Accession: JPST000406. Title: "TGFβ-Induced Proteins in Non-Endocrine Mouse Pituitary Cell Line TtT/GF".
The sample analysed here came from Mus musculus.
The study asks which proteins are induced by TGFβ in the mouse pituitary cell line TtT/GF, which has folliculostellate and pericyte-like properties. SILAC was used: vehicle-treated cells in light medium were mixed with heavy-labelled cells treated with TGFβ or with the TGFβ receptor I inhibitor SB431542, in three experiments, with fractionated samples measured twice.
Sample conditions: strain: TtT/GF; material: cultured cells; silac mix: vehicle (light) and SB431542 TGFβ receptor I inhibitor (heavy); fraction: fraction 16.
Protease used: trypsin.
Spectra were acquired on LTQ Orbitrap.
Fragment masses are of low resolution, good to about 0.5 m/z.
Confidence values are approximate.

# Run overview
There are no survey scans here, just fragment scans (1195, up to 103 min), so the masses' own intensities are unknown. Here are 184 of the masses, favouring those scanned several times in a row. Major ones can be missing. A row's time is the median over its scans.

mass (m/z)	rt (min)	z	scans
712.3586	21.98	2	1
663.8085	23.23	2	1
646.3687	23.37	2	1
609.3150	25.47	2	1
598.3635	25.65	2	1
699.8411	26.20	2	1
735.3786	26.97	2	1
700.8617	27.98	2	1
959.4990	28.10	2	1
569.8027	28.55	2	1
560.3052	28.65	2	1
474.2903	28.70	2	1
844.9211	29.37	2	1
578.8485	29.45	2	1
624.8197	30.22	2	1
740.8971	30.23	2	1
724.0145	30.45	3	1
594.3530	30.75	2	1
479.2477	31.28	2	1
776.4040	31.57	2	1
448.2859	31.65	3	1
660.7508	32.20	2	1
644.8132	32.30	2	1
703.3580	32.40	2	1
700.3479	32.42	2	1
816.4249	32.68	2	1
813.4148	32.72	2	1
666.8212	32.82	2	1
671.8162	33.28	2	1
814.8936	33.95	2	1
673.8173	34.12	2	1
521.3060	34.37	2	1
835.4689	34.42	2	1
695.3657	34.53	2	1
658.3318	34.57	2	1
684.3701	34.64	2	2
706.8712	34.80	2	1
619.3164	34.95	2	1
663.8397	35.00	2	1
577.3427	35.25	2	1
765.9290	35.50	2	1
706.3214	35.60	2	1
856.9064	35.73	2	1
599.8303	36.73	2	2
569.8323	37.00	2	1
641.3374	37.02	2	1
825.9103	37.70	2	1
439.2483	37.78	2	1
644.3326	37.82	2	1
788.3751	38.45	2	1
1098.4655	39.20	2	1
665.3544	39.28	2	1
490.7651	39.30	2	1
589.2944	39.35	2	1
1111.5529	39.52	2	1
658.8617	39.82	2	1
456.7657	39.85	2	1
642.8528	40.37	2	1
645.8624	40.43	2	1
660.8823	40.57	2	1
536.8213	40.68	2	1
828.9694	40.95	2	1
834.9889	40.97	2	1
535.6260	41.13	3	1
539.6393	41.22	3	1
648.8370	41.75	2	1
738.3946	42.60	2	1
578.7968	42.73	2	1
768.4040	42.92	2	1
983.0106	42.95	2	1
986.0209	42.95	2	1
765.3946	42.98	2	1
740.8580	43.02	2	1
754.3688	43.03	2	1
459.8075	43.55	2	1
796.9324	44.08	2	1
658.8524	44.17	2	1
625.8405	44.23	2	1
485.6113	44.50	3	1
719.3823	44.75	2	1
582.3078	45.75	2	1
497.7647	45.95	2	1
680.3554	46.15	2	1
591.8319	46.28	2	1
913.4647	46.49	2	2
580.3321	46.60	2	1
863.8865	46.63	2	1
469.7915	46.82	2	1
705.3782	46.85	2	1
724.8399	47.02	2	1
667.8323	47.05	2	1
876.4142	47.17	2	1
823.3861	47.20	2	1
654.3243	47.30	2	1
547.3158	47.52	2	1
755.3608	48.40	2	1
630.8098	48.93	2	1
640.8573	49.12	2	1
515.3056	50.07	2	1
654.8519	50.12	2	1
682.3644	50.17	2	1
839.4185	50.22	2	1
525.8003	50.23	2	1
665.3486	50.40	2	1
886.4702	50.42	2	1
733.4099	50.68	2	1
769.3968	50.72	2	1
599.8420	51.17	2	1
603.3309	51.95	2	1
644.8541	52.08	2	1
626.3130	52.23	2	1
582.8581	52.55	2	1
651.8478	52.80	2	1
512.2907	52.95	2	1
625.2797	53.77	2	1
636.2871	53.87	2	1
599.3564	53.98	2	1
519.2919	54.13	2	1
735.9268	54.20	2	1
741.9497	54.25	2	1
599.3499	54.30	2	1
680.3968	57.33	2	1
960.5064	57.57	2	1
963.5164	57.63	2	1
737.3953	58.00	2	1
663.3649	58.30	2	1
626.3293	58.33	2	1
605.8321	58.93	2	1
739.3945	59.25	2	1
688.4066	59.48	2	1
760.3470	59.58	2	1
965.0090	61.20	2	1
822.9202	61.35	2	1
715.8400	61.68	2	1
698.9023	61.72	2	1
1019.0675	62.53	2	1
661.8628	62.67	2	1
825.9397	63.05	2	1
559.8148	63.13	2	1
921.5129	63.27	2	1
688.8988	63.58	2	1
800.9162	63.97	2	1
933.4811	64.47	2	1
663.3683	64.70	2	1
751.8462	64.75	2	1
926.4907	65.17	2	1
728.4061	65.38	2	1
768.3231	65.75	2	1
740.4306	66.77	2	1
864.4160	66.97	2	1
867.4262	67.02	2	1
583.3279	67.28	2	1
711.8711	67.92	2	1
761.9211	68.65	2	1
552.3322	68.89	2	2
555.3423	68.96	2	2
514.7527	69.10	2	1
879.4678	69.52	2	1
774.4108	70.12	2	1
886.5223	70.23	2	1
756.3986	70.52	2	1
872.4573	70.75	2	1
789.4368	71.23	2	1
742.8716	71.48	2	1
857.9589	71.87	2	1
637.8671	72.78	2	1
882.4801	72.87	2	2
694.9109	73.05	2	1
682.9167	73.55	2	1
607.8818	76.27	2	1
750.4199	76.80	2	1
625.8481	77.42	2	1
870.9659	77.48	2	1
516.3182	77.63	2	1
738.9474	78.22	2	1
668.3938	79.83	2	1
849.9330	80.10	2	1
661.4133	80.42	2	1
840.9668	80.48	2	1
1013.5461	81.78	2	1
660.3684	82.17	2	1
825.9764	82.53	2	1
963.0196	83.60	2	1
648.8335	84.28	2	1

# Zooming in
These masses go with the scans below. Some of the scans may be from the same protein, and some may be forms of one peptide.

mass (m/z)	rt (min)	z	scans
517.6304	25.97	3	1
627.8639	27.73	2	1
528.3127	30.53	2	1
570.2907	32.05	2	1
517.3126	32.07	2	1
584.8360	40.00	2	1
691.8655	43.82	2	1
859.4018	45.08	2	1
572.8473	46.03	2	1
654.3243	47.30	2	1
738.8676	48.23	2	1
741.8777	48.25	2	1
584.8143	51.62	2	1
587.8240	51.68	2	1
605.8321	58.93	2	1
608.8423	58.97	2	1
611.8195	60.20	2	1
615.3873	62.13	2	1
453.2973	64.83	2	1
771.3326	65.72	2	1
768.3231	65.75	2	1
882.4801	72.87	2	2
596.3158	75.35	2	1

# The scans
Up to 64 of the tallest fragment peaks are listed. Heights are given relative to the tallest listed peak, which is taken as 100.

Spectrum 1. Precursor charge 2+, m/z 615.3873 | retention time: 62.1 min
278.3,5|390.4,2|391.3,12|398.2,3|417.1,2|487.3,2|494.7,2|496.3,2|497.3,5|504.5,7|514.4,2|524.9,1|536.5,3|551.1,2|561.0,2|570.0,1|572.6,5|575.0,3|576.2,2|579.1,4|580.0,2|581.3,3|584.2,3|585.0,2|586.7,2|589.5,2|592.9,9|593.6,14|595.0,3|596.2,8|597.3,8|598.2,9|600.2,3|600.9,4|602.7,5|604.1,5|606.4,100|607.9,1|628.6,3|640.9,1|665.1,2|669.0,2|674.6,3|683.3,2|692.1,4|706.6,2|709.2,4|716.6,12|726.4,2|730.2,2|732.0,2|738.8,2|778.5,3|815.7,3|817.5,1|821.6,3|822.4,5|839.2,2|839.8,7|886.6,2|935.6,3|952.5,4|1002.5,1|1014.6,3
First choice: QSAGAVVIILPR[Label:13C(6)] [0.99]
Source protein: BOS complex subunit NCLN (Ncln, Q8VCM8)
What each peak is: {"y2": 278.3, "y3": 391.3, "y4": 504.5, "y6": 716.6, "y7": 815.7, "y4-NH3": 487.3, "b5-NH3": 398.2, "b6-NH3": 497.3, "b9-H2O": 821.6, "b10-NH3": 935.6, "precursor-H2O²⁺": 606.4}

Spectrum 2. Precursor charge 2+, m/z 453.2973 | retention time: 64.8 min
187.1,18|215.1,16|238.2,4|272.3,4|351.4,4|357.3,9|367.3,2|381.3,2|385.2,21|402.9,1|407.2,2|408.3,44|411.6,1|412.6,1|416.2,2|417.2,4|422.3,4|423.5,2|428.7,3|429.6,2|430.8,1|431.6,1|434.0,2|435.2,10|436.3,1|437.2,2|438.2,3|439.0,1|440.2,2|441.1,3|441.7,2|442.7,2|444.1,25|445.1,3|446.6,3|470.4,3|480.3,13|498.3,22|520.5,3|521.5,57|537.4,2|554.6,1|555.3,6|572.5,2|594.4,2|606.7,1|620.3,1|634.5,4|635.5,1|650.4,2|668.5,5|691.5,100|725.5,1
First choice: TLGILGLGR[Label:13C(6)] [0.95]
Source protein: D-3-phosphoglycerate dehydrogenase (Phgdh, Q61753) (or a close relative)
What each peak is: {"y2": 238.2, "y3": 351.4, "y4": 408.3, "y5": 521.5, "y6": 634.5, "y7": 691.5, "b2": 215.1, "b3": 272.3, "b4": 385.2, "b5": 498.3, "b6": 555.3, "b7": 668.5, "b4-H2O": 367.3, "b5-H2O": 480.3, "b7-H2O": 650.4, "a2": 187.1, "a4": 357.3, "a5": 470.4, "precursor-H2O²⁺": 444.1, "y6 iso1": 635.5}

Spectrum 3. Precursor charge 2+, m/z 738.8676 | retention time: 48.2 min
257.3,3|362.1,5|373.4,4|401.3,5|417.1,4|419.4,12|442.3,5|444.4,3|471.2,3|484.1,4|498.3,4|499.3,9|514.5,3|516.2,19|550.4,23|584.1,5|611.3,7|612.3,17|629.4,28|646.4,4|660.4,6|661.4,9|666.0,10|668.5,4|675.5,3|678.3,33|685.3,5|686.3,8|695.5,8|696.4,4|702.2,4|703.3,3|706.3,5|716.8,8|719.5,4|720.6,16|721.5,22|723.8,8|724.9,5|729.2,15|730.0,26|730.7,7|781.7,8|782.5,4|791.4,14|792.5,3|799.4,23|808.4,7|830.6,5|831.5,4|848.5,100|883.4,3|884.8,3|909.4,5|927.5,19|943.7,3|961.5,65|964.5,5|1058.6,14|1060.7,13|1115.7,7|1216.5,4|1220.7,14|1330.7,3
First choice: AGQC[Carbamidomethyl]VIGLQMGTNK [0.99]
Source protein: Calponin-2 (Cnn2, Q08093)
What each peak is: {"y3": 362.1, "y4": 419.4, "y5": 550.4, "y6": 678.3, "y7": 791.4, "y8": 848.5, "y9": 961.5, "y10": 1060.7, "y11": 1220.7, "b3": 257.3, "b4": 417.1, "b5": 516.2, "b6": 629.4, "b7": 686.3, "b8": 799.4, "b9": 927.5, "b10": 1058.6, "b11": 1115.7, "b12": 1216.5, "y4-H2O": 401.3, "y6-H2O": 660.4, "y6-NH3": 661.4, "y8-H2O": 830.6, "y12-H2O²⁺": 666.0, "b5-H2O": 498.3, "b5-NH3": 499.3, "b6-H2O": 611.3, "b6-NH3": 612.3, "precursor-H2O²⁺": 730.0, "y7 iso1": 792.5}

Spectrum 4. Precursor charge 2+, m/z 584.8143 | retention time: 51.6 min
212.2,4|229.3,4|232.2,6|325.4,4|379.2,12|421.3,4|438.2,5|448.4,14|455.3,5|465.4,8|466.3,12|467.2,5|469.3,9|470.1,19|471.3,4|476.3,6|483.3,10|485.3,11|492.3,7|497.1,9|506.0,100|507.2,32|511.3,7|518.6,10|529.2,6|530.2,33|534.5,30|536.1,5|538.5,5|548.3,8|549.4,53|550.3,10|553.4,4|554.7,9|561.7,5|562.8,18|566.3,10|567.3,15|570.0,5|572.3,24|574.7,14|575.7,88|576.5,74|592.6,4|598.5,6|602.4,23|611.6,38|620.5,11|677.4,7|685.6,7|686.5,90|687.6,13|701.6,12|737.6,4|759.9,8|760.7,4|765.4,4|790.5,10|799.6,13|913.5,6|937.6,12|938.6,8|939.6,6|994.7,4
First choice: TGPNLHGLFGR [0.99]
Source protein: Cytochrome c, somatic (Cycs, P62897)
What each peak is: {"y2": 232.2, "y3": 379.2, "y4": 492.3, "y5": 549.4, "y6": 686.5, "y7": 799.6, "y8": 913.5, "y9²⁺": 506.0, "y10²⁺": 534.5, "b5": 483.3, "b6": 620.5, "b7": 677.4, "b8": 790.5, "b9": 937.6, "b9²⁺": 469.3, "b10": 994.7, "b5-H2O": 465.4, "b5-NH3": 466.3, "b6-H2O": 602.4, "precursor-H2O²⁺": 575.7, "b5-NH3 iso1": 467.2, "y5 iso1": 550.3, "y6 iso1": 687.6, "b9 iso1": 938.6}

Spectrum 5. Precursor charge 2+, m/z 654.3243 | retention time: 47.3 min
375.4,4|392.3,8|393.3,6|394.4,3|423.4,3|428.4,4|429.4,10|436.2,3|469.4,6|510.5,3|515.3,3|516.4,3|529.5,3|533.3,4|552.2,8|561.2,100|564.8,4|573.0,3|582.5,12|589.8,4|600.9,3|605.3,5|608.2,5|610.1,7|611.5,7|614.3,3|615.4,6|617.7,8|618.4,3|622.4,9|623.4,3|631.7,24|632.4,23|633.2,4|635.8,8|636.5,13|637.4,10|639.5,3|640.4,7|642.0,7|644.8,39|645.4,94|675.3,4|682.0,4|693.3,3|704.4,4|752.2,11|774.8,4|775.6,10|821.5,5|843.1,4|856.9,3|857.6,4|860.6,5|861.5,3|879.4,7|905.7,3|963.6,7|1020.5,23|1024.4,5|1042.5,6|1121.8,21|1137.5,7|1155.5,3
First choice: SVTGGMC[Carbamidomethyl]SVYLK[Label:13C(6)] [0.99]
Source protein: Transcription elongation factor SPT5 (Supt5h, O55201)
What each peak is: {"y3": 429.4, "y5": 615.4, "y6": 775.6, "y8": 963.6, "y9": 1020.5, "y10": 1121.8, "y10²⁺": 561.2, "b6": 533.3, "b7": 693.3, "b9": 879.4, "b10": 1042.5, "b11": 1155.5, "y4-H2O": 510.5, "b6-H2O": 515.3, "b7-H2O": 675.3, "b11-H2O": 1137.5, "precursor-H2O²⁺": 645.4}

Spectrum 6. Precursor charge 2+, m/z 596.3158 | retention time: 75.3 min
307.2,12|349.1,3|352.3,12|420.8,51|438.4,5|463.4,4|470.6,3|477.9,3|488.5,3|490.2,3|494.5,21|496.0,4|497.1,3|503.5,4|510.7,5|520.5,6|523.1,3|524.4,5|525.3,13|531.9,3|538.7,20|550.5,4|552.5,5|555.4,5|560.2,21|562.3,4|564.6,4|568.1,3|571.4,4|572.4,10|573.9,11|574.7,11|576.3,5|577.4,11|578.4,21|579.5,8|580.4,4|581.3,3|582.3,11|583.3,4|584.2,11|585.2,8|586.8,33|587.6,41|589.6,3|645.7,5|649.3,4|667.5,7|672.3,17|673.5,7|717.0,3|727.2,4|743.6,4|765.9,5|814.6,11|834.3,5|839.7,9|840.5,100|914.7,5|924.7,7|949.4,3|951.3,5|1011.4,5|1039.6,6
First choice: FGFPAFSGISR[Label:13C(6)] [0.99]
Source protein: Biliverdin reductase A (Blvra, Q9CY64)
What each peak is: {"y4": 438.4, "y5": 525.3, "y6": 672.3, "y7": 743.6, "y8": 840.5, "y8²⁺": 420.8, "y9²⁺": 494.5, "b3": 352.3, "b5": 520.5, "b6": 667.5, "b9": 924.7, "b6-H2O": 649.3, "precursor-H2O²⁺": 587.6, "y6 iso1": 673.5}

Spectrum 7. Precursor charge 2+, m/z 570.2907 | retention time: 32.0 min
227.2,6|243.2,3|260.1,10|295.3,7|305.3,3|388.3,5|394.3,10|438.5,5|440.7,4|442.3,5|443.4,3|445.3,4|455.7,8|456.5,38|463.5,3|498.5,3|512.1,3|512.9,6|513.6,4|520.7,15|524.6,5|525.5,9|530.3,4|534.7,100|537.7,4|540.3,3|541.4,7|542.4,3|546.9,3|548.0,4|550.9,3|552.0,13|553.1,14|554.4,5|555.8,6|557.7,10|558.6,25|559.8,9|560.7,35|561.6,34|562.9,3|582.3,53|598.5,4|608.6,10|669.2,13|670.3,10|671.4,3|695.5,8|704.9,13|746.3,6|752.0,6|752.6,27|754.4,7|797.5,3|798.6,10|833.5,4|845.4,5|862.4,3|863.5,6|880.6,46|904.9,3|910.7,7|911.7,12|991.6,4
First choice: VC[Carbamidomethyl]QGIGMVNR[Label:13C(6)] [0.99]
Source protein: Peptidyl-prolyl cis-trans isomerase-like 1 (Ppil1, Q9D0W5)
What each peak is: {"y2": 295.3, "y3": 394.3, "y4": 525.5, "y5": 582.3, "y6": 695.5, "y7": 752.6, "y8": 880.6, "y9²⁺": 520.7, "b2": 260.1, "b3": 388.3, "b4": 445.3, "b5": 558.6, "b7": 746.3, "b8": 845.4, "y8-NH3": 863.5, "b5-H2O": 540.3, "b5-NH3": 541.4}

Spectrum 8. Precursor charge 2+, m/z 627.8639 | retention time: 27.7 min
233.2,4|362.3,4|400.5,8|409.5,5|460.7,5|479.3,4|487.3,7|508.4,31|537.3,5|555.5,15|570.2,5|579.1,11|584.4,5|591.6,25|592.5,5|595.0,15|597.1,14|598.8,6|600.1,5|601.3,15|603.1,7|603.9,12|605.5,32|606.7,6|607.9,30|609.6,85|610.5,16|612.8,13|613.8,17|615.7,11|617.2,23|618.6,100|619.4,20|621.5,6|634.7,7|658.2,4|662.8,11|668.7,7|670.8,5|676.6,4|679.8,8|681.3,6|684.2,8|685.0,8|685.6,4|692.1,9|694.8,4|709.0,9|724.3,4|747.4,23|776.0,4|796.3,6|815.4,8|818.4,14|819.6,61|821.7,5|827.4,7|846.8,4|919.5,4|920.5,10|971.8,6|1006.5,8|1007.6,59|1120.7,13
First choice: K[Label:13C(6)]ISTPVDVNNR[Label:13C(6)] [0.99]
Source protein: T-complex protein 1 subunit gamma (Cct3, P80318)
What each peak is: {"y3": 409.5, "y4": 508.4, "y7": 819.6, "y8": 920.5, "y9": 1007.6, "y10": 1120.7, "b7": 747.4, "precursor-H2O²⁺": 618.6}

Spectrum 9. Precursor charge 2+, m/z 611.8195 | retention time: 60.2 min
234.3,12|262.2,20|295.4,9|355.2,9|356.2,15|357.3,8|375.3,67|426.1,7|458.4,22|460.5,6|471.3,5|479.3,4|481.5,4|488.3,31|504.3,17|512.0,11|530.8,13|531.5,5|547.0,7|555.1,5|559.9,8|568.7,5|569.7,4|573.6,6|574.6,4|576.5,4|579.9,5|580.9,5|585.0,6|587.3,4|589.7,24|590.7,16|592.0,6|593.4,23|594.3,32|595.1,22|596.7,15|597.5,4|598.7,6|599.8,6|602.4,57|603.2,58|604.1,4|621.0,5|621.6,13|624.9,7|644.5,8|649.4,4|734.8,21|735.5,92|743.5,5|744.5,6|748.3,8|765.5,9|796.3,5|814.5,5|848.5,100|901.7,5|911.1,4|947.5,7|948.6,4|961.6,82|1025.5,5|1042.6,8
First choice: NFLINYYNR[Label:13C(6)] [0.99]
Source protein: Sorting nexin-5 (Snx5, Q9D8U8)
What each peak is: {"y2": 295.4, "y3": 458.4, "y5": 735.5, "y6": 848.5, "y7": 961.6, "y7²⁺": 481.5, "b2": 262.2, "b3": 375.3, "b4": 488.3, "b5": 602.4, "b6": 765.5, "b8": 1042.6, "b4-NH3": 471.3, "b8-NH3": 1025.5, "a2": 234.3, "precursor-H2O²⁺": 603.2}

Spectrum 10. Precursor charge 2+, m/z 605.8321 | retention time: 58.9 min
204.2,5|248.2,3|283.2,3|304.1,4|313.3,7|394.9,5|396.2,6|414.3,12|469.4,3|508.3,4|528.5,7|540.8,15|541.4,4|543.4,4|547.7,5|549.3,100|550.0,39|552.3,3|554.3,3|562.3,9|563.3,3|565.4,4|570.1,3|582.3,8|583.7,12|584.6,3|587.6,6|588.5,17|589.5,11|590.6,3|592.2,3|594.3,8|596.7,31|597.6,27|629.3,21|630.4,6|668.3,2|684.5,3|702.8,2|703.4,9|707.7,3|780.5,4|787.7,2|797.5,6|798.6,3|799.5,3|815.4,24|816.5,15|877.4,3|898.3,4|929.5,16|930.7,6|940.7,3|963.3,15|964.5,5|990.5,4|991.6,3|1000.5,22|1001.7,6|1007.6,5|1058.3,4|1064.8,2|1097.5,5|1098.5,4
First choice: IPANWTNPLGK [0.99]
Source protein: Tripeptidyl-peptidase 2 (Tpp2, Q64514)
What each peak is: {"y2": 204.2, "y4": 414.3, "y6": 629.3, "y7": 815.4, "y8": 929.5, "y9": 1000.5, "y10": 1097.5, "y10²⁺": 549.3, "b4": 396.2, "b5": 582.3, "b9": 1007.6, "b5-NH3": 565.4, "b8-NH3": 877.4, "b9-NH3": 990.5, "a5": 554.3, "precursor-H2O²⁺": 596.7, "y6 iso1": 630.4, "y7 iso1": 816.5, "y8 iso1": 930.7, "b9-NH3 iso1": 991.6, "y9 iso1": 1001.7, "y10 iso1": 1098.5}

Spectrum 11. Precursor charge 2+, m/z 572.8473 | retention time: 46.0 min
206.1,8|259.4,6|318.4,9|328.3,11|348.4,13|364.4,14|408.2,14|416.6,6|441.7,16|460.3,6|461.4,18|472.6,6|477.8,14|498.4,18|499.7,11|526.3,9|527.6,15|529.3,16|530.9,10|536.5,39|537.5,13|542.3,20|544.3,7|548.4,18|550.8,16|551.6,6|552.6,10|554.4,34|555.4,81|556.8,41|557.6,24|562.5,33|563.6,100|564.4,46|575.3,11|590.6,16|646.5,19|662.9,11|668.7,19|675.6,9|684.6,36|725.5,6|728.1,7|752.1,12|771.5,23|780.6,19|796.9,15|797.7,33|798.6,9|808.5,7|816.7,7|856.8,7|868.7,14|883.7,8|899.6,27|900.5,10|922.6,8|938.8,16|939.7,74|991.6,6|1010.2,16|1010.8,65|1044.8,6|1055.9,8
First choice: K[Label:13C(6)]AAALEFLNR[Label:13C(6)] [0.99]
Source protein: Stress-induced-phosphoprotein 1 (Stip1, Q60864)
What each peak is: {"y3": 408.2, "y4": 555.4, "y5": 684.6, "y6": 797.7, "y7": 868.7, "y8": 939.7, "y9": 1010.8, "b2": 206.1, "b4": 348.4, "b5": 461.4, "b6": 590.6, "y6-NH3": 780.6, "y8-NH3": 922.6, "b3-H2O": 259.4, "precursor-H2O²⁺": 563.6, "y6 iso1": 798.6}

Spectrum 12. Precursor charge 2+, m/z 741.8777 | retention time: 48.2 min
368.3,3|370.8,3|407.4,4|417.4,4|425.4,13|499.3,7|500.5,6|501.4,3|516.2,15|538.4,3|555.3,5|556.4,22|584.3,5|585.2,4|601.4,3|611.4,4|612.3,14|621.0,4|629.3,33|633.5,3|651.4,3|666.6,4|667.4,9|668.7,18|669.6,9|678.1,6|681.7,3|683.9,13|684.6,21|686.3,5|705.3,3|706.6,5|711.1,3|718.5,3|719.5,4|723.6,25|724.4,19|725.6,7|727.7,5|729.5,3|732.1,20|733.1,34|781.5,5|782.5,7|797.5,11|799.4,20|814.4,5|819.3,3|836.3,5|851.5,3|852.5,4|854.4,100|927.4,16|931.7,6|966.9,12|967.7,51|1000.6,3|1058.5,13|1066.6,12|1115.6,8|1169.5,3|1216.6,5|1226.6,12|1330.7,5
Compared with scan 3, the neutral mass is about 6.02 Da heavier. Shared peaks include scan 3's b5, b6, b7, b8, b9, b10, b11 and b12. Shifted by that mass: that scan's y3 to 368.3, y4 to 425.4, y5 to 556.4, y7 to 797.5, y8 to 854.4.
First choice: AGQC[Carbamidomethyl]VIGLQMGTNK[Label:13C(6)] [0.99]
Source protein: Calponin-2 (Cnn2, Q08093)
What each peak is: {"y3": 368.3, "y4": 425.4, "y5": 556.4, "y7": 797.5, "y8": 854.4, "y9": 967.7, "y10": 1066.6, "y11": 1226.6, "b5": 516.2, "b6": 629.3, "b7": 686.3, "b8": 799.4, "b9": 927.4, "b10": 1058.5, "b11": 1115.6, "b12": 1216.6, "b13": 1330.7, "b5-NH3": 499.3, "b6-H2O": 611.4, "b6-NH3": 612.3, "b8-H2O": 781.5, "b8-NH3": 782.5, "a6": 601.4, "precursor-H2O²⁺": 733.1}

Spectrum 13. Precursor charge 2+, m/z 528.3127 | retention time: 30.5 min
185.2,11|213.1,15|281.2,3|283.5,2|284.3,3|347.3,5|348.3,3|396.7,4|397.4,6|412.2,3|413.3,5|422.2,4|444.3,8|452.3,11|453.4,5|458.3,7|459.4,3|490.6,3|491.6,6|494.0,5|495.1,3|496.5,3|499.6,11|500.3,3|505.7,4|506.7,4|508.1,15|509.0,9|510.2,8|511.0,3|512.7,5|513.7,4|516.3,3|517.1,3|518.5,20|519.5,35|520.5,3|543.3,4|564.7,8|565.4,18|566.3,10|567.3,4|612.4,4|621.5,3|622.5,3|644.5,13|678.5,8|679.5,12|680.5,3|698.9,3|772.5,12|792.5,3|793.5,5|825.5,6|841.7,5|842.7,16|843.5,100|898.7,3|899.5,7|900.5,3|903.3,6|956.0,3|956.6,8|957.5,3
First choice: VIAQTVYGAK[Label:13C(6)] [0.99]
Source protein: Monofunctional C1-tetrahydrofolate synthase, mitochondrial (Mthfd1l, Q3V3R1)
What each peak is: {"y3": 281.2, "y4": 444.3, "y6": 644.5, "y7": 772.5, "y8": 843.5, "y9": 956.6, "b2": 213.1, "b3": 284.3, "b6": 612.4, "y8-H2O": 825.5, "a2": 185.2, "precursor-H2O²⁺": 519.5, "y9 iso1": 957.5}

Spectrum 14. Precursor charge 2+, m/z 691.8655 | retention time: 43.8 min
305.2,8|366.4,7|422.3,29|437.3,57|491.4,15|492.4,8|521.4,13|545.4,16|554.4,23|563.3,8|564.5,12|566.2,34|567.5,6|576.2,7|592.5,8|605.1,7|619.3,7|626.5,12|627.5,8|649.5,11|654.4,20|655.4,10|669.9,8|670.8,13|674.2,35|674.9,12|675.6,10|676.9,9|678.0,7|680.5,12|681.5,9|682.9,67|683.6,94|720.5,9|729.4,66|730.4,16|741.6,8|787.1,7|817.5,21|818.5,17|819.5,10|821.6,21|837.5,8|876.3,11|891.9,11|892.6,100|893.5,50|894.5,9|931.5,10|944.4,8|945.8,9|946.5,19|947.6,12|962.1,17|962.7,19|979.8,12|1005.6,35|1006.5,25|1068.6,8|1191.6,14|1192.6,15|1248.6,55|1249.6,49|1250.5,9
First choice: K[Label:13C(6)]GWLYYEAGQR[Label:13C(6)] [0.99]
Source protein: Plectin (Plec, Q9QXS1)
What each peak is: {"y3": 366.4, "y4": 437.3, "y5": 566.2, "y6": 729.4, "y7": 892.6, "y8": 1005.6, "y9": 1191.6, "y10": 1248.6, "b4": 491.4, "b5": 654.4, "b6": 817.5, "b7": 946.5, "a5": 626.5, "precursor-H2O²⁺": 682.9, "b5 iso1": 655.4, "y6 iso1": 730.4, "y7 iso1": 893.5, "b7 iso1": 947.6, "y8 iso1": 1006.5, "y10 iso1": 1249.6}

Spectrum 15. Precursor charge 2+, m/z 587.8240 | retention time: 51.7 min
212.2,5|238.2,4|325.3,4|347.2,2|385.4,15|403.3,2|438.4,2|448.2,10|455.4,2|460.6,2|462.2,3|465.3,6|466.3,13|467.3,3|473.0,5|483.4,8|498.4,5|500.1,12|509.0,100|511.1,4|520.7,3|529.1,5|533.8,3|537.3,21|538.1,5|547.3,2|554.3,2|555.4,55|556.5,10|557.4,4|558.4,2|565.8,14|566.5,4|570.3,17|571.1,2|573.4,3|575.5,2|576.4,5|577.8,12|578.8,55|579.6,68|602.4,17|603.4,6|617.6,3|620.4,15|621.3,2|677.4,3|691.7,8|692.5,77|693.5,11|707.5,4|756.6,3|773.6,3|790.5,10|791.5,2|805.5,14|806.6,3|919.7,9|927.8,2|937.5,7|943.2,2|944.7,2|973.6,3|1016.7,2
Relative to scan 4, the neutral mass is about 6.02 Da heavier. Recurring here: scan 4's b5, b6, b7, b8 and b9. Shifted by that mass: that scan's y3 to 385.4, y4 to 498.4, y5 to 555.4, y6 to 692.5, y7 to 805.5.
First choice: TGPNLHGLFGR[Label:13C(6)] [0.99]
Source protein: Cytochrome c, somatic (Cycs, P62897)
What each peak is: {"y3": 385.4, "y4": 498.4, "y5": 555.4, "y6": 692.5, "y7": 805.5, "y7²⁺": 403.3, "y8": 919.7, "y9": 1016.7, "y9²⁺": 509.0, "y10²⁺": 537.3, "b5": 483.4, "b6": 620.4, "b7": 677.4, "b8": 790.5, "b9": 937.5, "b5-H2O": 465.3, "b5-NH3": 466.3, "b6-H2O": 602.4, "a5": 455.4, "precursor-H2O²⁺": 578.8, "b5-NH3 iso1": 467.3, "y5 iso1": 556.5, "b6 iso1": 621.3, "y6 iso1": 693.5, "b8 iso1": 791.5, "y7 iso1": 806.6}

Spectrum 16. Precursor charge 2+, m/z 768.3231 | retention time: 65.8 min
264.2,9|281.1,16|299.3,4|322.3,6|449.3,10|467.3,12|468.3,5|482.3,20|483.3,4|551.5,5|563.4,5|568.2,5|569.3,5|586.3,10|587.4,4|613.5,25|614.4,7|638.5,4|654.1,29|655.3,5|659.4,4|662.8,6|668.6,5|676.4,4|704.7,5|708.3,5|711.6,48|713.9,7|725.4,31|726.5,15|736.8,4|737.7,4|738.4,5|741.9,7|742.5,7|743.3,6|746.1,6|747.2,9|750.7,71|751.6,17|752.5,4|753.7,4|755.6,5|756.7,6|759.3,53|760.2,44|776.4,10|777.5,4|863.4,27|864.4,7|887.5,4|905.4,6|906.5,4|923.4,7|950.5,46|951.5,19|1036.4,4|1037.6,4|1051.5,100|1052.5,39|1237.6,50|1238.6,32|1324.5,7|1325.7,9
First choice: NPSWTSSYMC[Carbamidomethyl]FR [0.99]
Source protein: Myb-binding protein 1A (Mybbp1a, Q7TPV4)
What each peak is: {"y2": 322.3, "y3": 482.3, "y4": 613.5, "y5": 776.4, "y6": 863.4, "y7": 950.5, "y8": 1051.5, "y9": 1237.6, "y10": 1324.5, "y10²⁺": 662.8, "y11²⁺": 711.6, "b3": 299.3, "b5": 586.3, "b8": 923.4, "y10-H2O²⁺": 654.1, "b3-H2O": 281.1, "b4-H2O": 467.3, "b5-H2O": 568.2, "b7-H2O": 742.5, "b8-H2O": 905.4, "b9-NH3": 1037.6, "precursor-H2O²⁺": 759.3, "y3 iso1": 483.3, "b5 iso1": 587.4, "y4 iso1": 614.4, "y5 iso1": 777.5, "y6 iso1": 864.4, "y7 iso1": 951.5, "y8 iso1": 1052.5, "y9 iso1": 1238.6}

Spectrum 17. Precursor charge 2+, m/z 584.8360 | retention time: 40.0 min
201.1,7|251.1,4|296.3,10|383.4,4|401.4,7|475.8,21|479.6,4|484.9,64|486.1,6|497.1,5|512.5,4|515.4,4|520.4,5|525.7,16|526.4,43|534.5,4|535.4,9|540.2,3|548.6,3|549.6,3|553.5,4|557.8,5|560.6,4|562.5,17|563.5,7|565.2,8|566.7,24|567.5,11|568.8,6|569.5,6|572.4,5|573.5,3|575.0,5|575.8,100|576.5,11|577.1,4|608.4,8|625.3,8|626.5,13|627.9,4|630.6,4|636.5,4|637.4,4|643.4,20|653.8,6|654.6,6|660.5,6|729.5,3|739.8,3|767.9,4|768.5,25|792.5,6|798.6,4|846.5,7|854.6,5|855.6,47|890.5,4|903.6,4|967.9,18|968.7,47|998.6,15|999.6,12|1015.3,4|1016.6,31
First choice: VTLSNQPYIK[Label:13C(6)] [0.99]
Source protein: Thy-1 membrane glycoprotein (Thy1, P01831)
What each peak is: {"y4": 526.4, "y6": 768.5, "y7": 855.6, "y8": 968.7, "y8²⁺": 484.9, "y9²⁺": 535.4, "b2": 201.1, "b4": 401.4, "b5": 515.4, "b6": 643.4, "b8": 903.6, "b9": 1016.6, "y5-H2O": 636.5, "y8-H2O²⁺": 475.8, "b3-H2O": 296.3, "b4-H2O": 383.4, "b6-H2O": 625.3, "b6-NH3": 626.5, "b9-H2O": 998.6, "precursor-H2O²⁺": 575.8}

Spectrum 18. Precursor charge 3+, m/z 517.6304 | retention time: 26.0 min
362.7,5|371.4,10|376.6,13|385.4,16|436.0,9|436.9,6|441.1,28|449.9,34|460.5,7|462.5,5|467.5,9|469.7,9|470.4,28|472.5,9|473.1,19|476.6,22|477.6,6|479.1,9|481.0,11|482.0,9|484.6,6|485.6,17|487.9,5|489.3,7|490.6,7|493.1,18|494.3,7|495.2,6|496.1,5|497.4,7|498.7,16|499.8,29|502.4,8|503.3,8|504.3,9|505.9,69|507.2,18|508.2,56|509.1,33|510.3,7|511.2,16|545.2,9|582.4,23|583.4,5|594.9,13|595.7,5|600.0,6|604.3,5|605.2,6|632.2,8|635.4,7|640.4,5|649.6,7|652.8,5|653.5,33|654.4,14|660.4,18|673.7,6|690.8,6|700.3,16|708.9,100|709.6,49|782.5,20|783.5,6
First choice: K[Label:13C(6)]PMVLGHEAAGTVTK[Label:13C(6)] [0.99]
Source protein: Sorbitol dehydrogenase (Sord, Q64442)
What each peak is: {"y5": 511.2, "y6": 582.4, "y7": 653.5, "y8": 782.5, "y12²⁺": 594.9, "y13²⁺": 660.4, "y14²⁺": 708.9, "b7²⁺": 385.4, "b8²⁺": 449.9, "b9²⁺": 485.6, "b12²⁺": 600.0, "y6 iso1": 583.4, "y7 iso1": 654.4, "y8 iso1": 783.5}

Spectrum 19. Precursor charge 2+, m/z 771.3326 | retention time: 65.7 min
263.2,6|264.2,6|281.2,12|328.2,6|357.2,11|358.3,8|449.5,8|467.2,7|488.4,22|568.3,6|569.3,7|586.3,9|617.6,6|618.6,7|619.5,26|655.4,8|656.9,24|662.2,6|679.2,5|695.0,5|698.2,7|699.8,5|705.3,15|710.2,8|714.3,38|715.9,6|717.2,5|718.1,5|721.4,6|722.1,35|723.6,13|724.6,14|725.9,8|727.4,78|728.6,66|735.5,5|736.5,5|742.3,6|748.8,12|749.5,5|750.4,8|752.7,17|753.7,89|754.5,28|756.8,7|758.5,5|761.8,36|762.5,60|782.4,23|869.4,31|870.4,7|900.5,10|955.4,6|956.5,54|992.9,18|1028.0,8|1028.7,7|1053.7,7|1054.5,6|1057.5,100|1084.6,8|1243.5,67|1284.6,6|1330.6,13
Relative to scan 16, the neutral mass is about 6.02 Da heavier. The peaks in common include that scan's b5. Moved by the same mass: that scan's y2 to 328.2, y3 to 488.4, y4 to 619.5, y5 to 782.4, y6 to 869.4.
First choice: NPSWTSSYMC[Carbamidomethyl]FR[Label:13C(6)] [0.99]
Source protein: Myb-binding protein 1A (Mybbp1a, Q7TPV4)
What each peak is: {"y2": 328.2, "y3": 488.4, "y4": 619.5, "y5": 782.4, "y6": 869.4, "y7": 956.5, "y8": 1057.5, "y9": 1243.5, "y10": 1330.6, "y11²⁺": 714.3, "b5": 586.3, "b9": 1054.5, "y10-H2O²⁺": 656.9, "y11-H2O²⁺": 705.3, "b3-H2O": 281.2, "b4-H2O": 467.2, "b5-H2O": 568.3, "b5-NH3": 569.3, "b6-H2O": 655.4, "b7-H2O": 742.3, "precursor-H2O²⁺": 762.5, "y6 iso1": 870.4}

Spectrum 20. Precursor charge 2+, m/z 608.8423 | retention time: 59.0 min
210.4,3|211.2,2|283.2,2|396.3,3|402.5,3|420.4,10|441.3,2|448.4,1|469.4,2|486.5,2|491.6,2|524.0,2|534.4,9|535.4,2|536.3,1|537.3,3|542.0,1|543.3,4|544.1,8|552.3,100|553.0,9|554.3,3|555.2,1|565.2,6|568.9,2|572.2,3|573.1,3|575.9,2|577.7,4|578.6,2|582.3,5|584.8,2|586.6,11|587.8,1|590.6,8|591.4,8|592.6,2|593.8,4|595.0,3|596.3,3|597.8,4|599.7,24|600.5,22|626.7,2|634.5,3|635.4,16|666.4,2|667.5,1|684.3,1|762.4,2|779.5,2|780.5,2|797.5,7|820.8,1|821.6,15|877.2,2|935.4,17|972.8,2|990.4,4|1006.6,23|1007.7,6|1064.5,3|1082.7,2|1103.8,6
Against scan 10, this peptide measures about 6.02 Da heavier. Shared peaks include scan 10's b4 and b5. Moved by the same mass: that scan's y4 to 420.4, y6 to 635.4, y7 to 821.6, y8 to 935.4, y9 to 1006.6.
First choice: IPANWTNPLGK[Label:13C(6)] [0.99]
Source protein: Tripeptidyl-peptidase 2 (Tpp2, Q64514)
What each peak is: {"y4": 420.4, "y5": 534.4, "y6": 635.4, "y7": 821.6, "y8": 935.4, "y9": 1006.6, "y10²⁺": 552.3, "b2": 211.2, "b4": 396.3, "b5": 582.3, "b7": 797.5, "b7-H2O": 779.5, "b7-NH3": 780.5, "precursor-H2O²⁺": 599.7, "y5 iso1": 535.4}

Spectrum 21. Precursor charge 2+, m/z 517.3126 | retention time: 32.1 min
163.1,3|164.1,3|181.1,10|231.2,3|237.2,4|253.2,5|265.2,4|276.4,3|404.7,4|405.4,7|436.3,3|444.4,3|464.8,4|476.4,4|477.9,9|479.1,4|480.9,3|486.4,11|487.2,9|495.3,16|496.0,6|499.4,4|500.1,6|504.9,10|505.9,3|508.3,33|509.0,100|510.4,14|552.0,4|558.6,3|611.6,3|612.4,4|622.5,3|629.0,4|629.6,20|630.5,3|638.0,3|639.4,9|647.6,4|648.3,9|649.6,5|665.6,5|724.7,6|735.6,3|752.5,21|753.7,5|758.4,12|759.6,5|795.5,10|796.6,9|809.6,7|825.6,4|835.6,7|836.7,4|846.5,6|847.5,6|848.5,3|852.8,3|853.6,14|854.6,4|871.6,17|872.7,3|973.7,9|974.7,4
First choice: R[Label:13C(6)]LEAYLTR[Label:13C(6)] [0.99]
Source protein: Nestin (Nes, Q6P5H2)
What each peak is: {"y1": 181.1, "y5": 629.6, "y6": 758.4, "y7": 871.6, "b2": 276.4, "b3": 405.4, "b4": 476.4, "b5": 639.4, "b6": 752.5, "b7": 853.6, "y1-H2O": 163.1, "y1-NH3": 164.1, "y2-NH3": 265.2, "y5-NH3": 612.4, "b7-H2O": 835.6, "precursor-H2O²⁺": 508.3, "y5 iso1": 630.5, "b6 iso1": 753.7, "y6 iso1": 759.6, "y7 iso1": 872.7}

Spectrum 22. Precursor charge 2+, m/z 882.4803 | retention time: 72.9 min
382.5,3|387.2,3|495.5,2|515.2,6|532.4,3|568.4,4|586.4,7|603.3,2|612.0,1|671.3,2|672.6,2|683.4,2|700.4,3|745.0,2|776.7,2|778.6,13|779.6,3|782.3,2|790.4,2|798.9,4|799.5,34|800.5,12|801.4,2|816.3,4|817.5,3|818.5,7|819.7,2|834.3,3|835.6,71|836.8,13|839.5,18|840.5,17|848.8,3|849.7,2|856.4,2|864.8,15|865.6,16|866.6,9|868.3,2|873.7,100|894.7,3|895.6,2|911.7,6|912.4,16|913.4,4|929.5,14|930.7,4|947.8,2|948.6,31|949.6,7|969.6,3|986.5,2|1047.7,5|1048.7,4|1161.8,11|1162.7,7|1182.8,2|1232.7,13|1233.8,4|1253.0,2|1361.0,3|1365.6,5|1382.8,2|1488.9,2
First choice: no confident match

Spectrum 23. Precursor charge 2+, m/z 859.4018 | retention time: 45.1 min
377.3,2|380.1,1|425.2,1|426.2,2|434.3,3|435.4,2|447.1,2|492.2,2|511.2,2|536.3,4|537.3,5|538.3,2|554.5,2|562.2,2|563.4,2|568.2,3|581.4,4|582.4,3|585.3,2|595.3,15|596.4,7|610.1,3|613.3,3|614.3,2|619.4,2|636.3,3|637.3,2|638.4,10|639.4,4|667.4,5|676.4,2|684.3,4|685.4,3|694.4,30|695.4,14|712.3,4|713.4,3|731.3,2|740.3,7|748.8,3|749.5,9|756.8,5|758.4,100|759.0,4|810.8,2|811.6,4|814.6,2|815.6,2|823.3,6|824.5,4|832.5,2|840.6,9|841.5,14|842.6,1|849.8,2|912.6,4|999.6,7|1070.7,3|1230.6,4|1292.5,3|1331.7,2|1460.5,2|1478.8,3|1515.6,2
First choice: MAPSTC[Carbamidomethyl]ASTGSLQWSK[Label:13C(6)] [0.99]
Source protein: Disintegrin and metalloproteinase domain-containing protein 10 (Adam10, O35598)
What each peak is: {"y3": 426.2, "y4": 554.5, "y5": 667.4, "y7": 811.6, "y8": 912.6, "y9": 999.6, "y10": 1070.7, "y11": 1230.6, "y14²⁺": 758.4, "b13": 1292.5, "b14": 1478.8, "y4-H2O": 536.3, "y4-NH3": 537.3, "y14-H2O²⁺": 749.5, "y4-NH3 iso1": 538.3}

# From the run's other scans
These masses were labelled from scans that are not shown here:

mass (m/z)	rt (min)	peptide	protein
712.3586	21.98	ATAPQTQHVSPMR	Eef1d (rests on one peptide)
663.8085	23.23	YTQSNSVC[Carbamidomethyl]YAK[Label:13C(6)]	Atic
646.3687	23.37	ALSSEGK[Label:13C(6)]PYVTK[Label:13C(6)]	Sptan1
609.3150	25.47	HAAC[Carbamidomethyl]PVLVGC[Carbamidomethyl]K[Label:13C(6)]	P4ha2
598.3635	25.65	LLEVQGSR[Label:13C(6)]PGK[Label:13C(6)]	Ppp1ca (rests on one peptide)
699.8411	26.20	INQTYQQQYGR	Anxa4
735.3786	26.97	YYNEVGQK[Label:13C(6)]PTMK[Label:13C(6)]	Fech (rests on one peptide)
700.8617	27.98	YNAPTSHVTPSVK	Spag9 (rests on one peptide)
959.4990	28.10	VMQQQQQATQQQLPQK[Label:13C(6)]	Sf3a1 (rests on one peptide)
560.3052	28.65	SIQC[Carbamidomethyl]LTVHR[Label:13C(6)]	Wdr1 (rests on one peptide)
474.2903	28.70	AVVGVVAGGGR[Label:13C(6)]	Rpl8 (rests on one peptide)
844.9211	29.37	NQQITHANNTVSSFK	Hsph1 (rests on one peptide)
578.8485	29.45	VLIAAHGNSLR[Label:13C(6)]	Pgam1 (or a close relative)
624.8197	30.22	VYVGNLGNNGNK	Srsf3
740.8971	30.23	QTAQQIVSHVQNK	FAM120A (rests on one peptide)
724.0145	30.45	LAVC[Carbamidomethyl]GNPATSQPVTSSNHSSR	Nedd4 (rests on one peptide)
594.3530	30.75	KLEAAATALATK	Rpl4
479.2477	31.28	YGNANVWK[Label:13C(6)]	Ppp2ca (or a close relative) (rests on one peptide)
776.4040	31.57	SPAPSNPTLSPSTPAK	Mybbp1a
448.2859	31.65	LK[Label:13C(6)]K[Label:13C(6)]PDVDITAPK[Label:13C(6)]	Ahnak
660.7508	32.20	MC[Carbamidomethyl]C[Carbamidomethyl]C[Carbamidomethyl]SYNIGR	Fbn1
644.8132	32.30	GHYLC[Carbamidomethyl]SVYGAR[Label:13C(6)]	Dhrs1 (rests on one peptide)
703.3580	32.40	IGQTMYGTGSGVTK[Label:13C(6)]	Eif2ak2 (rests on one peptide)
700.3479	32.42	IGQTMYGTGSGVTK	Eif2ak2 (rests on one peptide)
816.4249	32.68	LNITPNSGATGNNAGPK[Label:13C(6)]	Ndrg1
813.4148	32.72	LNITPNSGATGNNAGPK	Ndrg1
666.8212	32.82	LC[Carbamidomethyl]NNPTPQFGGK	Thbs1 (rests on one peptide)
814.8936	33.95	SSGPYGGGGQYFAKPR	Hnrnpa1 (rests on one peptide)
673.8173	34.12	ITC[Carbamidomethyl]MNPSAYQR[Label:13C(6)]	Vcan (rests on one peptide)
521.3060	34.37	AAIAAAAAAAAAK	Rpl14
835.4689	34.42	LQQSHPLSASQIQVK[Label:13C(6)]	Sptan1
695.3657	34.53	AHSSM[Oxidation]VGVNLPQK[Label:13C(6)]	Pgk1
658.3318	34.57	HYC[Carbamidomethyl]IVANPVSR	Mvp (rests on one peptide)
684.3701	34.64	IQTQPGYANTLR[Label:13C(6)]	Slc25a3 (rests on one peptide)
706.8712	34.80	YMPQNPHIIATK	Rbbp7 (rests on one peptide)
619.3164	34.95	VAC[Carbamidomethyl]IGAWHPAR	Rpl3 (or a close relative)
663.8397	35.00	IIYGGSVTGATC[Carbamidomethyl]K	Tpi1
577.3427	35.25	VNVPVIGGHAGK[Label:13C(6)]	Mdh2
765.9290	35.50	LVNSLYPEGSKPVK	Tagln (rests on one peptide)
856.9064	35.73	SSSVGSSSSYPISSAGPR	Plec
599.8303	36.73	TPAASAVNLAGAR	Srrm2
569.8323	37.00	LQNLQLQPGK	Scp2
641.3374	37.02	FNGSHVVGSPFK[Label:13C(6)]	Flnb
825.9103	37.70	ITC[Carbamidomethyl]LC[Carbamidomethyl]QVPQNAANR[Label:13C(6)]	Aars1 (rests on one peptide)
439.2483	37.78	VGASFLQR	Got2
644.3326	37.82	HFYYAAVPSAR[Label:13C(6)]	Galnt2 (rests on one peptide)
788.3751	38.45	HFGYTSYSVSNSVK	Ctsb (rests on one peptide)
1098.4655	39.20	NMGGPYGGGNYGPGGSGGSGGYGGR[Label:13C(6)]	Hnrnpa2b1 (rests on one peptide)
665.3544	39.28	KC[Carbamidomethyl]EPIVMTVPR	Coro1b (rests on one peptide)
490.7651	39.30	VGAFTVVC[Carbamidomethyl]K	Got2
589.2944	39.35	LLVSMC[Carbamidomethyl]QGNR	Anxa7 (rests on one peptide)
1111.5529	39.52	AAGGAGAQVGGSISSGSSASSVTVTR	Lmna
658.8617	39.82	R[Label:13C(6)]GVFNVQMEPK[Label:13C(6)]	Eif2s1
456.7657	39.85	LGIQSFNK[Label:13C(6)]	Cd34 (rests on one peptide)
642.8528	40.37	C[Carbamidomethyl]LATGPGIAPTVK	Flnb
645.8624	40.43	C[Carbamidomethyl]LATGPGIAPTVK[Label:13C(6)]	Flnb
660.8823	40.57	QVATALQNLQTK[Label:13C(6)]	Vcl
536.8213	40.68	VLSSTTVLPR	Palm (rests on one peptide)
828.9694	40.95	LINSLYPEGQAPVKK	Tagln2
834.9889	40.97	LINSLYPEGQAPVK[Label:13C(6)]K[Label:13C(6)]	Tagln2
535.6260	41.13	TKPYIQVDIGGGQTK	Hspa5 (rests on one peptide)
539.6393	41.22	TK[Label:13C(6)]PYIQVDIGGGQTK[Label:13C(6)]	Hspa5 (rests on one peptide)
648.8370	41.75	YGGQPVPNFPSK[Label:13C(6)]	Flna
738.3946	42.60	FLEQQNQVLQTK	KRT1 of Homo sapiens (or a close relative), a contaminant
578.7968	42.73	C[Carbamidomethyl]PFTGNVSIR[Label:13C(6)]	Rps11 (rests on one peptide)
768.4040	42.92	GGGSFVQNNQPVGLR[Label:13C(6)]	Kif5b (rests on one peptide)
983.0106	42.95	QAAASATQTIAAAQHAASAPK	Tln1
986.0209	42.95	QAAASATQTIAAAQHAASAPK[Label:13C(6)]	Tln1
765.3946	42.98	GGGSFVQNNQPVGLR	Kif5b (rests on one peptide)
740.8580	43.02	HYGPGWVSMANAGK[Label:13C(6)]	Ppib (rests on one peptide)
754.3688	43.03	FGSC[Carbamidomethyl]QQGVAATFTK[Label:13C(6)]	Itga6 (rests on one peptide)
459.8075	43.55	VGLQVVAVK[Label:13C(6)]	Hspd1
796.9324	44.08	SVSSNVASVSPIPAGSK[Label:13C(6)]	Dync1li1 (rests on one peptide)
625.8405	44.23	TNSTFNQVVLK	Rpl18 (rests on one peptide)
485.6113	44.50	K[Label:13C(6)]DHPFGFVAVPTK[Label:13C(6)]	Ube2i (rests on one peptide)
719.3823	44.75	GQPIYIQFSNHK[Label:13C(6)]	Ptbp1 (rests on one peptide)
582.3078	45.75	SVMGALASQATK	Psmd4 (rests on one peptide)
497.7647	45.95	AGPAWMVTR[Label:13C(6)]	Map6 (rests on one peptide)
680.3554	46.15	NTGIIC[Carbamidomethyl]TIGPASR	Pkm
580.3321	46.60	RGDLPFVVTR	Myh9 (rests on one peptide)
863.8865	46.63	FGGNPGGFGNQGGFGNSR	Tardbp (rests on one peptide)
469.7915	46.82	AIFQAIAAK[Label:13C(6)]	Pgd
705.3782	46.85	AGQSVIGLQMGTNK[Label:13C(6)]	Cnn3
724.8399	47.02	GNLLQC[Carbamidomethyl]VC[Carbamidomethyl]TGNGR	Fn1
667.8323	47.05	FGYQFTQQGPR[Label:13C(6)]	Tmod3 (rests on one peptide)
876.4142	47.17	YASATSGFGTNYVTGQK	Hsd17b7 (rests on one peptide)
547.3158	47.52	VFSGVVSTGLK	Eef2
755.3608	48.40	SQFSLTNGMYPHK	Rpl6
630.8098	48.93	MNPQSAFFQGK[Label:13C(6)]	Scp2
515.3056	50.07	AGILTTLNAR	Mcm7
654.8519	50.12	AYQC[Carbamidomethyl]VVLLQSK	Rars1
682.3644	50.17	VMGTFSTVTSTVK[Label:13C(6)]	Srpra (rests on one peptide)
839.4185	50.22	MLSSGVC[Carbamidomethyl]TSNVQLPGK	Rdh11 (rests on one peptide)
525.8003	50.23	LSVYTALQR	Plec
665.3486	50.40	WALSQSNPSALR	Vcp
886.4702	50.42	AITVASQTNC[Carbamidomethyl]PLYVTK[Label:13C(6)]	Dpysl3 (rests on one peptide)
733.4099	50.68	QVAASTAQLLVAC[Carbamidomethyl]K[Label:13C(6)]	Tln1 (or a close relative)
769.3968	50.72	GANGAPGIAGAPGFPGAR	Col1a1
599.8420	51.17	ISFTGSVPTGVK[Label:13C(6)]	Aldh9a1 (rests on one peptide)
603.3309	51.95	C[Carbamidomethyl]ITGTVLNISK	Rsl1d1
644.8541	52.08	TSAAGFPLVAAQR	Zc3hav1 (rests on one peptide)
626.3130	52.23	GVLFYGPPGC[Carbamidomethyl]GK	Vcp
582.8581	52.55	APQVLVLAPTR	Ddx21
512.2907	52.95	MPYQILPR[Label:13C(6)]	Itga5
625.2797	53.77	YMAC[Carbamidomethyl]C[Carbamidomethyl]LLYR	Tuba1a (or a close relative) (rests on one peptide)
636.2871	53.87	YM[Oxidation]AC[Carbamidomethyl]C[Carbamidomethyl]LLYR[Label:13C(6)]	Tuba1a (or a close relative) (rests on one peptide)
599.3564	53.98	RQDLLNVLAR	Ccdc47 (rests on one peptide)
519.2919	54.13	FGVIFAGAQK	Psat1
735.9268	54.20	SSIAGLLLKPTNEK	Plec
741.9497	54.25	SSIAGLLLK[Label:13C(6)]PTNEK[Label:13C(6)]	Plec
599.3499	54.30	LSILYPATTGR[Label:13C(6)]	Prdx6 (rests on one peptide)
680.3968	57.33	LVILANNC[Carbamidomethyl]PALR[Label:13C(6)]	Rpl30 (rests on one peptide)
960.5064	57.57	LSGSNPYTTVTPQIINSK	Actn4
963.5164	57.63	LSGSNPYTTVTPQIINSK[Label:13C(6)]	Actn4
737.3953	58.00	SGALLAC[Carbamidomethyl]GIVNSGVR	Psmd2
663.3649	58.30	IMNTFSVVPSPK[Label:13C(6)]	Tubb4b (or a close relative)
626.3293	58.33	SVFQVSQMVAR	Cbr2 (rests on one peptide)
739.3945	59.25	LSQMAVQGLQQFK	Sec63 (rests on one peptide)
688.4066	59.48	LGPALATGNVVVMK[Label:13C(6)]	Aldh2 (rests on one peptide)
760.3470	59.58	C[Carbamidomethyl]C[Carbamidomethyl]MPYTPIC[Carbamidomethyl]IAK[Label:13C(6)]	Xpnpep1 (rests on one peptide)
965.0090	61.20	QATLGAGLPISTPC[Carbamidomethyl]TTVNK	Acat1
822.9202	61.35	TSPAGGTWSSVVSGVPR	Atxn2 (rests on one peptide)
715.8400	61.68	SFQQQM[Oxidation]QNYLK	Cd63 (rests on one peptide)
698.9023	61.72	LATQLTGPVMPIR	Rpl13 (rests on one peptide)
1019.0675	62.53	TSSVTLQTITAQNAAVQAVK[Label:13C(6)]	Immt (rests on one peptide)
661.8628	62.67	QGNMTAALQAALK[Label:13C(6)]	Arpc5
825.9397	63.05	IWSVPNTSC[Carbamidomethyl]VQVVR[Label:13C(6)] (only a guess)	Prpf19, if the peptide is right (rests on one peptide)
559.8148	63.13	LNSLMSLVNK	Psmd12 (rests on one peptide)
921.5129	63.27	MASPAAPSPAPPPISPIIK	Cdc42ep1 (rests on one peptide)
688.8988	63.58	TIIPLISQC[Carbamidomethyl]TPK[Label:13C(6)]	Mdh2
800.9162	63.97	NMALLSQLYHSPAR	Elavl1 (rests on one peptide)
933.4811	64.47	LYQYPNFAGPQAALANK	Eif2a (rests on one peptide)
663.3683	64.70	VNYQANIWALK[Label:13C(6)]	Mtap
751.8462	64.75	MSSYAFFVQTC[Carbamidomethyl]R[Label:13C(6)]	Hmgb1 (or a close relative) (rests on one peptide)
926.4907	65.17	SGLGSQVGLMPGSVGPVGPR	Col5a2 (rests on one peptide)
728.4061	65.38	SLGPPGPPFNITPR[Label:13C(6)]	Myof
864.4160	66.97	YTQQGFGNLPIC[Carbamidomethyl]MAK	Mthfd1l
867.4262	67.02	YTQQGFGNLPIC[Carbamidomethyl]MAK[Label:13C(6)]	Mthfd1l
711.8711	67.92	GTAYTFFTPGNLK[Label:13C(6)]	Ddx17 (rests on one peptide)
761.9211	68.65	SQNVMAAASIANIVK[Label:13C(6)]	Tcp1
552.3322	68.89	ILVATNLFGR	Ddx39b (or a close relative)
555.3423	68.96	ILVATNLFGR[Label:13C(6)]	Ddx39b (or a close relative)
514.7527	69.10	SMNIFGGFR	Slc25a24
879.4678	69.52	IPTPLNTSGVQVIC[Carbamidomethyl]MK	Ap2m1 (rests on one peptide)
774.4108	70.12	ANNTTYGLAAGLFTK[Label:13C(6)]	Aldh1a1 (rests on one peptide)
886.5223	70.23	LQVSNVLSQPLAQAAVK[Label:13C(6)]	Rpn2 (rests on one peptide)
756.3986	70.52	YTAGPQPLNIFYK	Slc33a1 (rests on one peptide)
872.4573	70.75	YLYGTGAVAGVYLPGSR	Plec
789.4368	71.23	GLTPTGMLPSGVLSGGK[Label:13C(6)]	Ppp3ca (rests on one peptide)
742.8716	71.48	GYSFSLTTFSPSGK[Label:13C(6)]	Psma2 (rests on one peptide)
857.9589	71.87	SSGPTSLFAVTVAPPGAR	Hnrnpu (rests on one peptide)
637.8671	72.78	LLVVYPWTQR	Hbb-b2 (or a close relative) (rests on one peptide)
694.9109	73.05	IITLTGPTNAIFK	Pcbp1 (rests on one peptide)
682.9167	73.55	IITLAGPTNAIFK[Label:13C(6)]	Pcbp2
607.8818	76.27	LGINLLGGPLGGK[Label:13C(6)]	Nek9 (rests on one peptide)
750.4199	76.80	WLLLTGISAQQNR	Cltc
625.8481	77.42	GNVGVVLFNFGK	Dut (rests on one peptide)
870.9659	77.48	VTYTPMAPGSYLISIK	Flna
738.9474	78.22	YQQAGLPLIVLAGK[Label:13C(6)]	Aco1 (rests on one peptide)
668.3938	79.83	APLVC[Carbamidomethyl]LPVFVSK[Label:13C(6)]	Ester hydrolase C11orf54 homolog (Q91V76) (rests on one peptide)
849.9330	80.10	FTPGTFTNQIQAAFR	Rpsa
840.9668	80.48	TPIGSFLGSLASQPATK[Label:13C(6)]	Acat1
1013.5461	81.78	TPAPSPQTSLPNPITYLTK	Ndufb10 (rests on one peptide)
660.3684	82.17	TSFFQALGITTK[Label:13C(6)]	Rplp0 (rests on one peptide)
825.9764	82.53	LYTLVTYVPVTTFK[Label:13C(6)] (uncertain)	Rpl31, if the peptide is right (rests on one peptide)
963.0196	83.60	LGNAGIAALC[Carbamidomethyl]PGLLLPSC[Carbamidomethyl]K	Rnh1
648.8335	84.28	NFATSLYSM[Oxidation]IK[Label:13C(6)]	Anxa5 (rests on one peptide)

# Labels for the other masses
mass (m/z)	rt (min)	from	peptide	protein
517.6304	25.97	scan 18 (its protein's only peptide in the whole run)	K[Label:13C(6)]PMVLGHEAAGTVTK[Label:13C(6)]	Sord (rests on one peptide)
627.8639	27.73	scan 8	K[Label:13C(6)]ISTPVDVNNR[Label:13C(6)]	Cct3
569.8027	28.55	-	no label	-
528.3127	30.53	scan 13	VIAQTVYGAK[Label:13C(6)]	Mthfd1l
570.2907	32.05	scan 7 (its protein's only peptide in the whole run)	VC[Carbamidomethyl]QGIGMVNR[Label:13C(6)]	Ppil1 (rests on one peptide)
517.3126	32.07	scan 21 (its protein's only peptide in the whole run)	R[Label:13C(6)]LEAYLTR[Label:13C(6)]	Nes (rests on one peptide)
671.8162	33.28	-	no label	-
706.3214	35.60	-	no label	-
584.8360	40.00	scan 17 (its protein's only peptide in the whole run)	VTLSNQPYIK[Label:13C(6)]	Thy1 (rests on one peptide)
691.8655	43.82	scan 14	K[Label:13C(6)]GWLYYEAGQR[Label:13C(6)]	Plec
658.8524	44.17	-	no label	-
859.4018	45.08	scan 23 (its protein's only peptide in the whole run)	MAPSTC[Carbamidomethyl]ASTGSLQWSK[Label:13C(6)]	Adam10 (rests on one peptide)
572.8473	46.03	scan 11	K[Label:13C(6)]AAALEFLNR[Label:13C(6)]	Stip1
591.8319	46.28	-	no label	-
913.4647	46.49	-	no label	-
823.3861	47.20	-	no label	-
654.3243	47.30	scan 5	SVTGGMC[Carbamidomethyl]SVYLK[Label:13C(6)]	Supt5h
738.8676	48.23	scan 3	AGQC[Carbamidomethyl]VIGLQMGTNK	Cnn2
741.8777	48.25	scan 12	AGQC[Carbamidomethyl]VIGLQMGTNK[Label:13C(6)]	Cnn2
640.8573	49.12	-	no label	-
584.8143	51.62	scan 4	TGPNLHGLFGR	Cycs
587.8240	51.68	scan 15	TGPNLHGLFGR[Label:13C(6)]	Cycs
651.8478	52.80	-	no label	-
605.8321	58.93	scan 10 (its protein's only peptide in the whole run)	IPANWTNPLGK	Tpp2 (rests on one peptide)
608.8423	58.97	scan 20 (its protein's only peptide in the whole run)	IPANWTNPLGK[Label:13C(6)]	Tpp2 (rests on one peptide)
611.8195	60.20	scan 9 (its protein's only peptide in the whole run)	NFLINYYNR[Label:13C(6)]	Snx5 (rests on one peptide)
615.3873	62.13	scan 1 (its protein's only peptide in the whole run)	QSAGAVVIILPR[Label:13C(6)]	Ncln (rests on one peptide)
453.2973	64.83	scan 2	TLGILGLGR[Label:13C(6)]	Phgdh (or a close relative)
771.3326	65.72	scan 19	NPSWTSSYMC[Carbamidomethyl]FR[Label:13C(6)]	Mybbp1a
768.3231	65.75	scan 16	NPSWTSSYMC[Carbamidomethyl]FR	Mybbp1a
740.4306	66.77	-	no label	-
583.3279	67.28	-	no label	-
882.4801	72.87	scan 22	no label	-
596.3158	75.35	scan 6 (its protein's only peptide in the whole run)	FGFPAFSGISR[Label:13C(6)]	Blvra (rests on one peptide)
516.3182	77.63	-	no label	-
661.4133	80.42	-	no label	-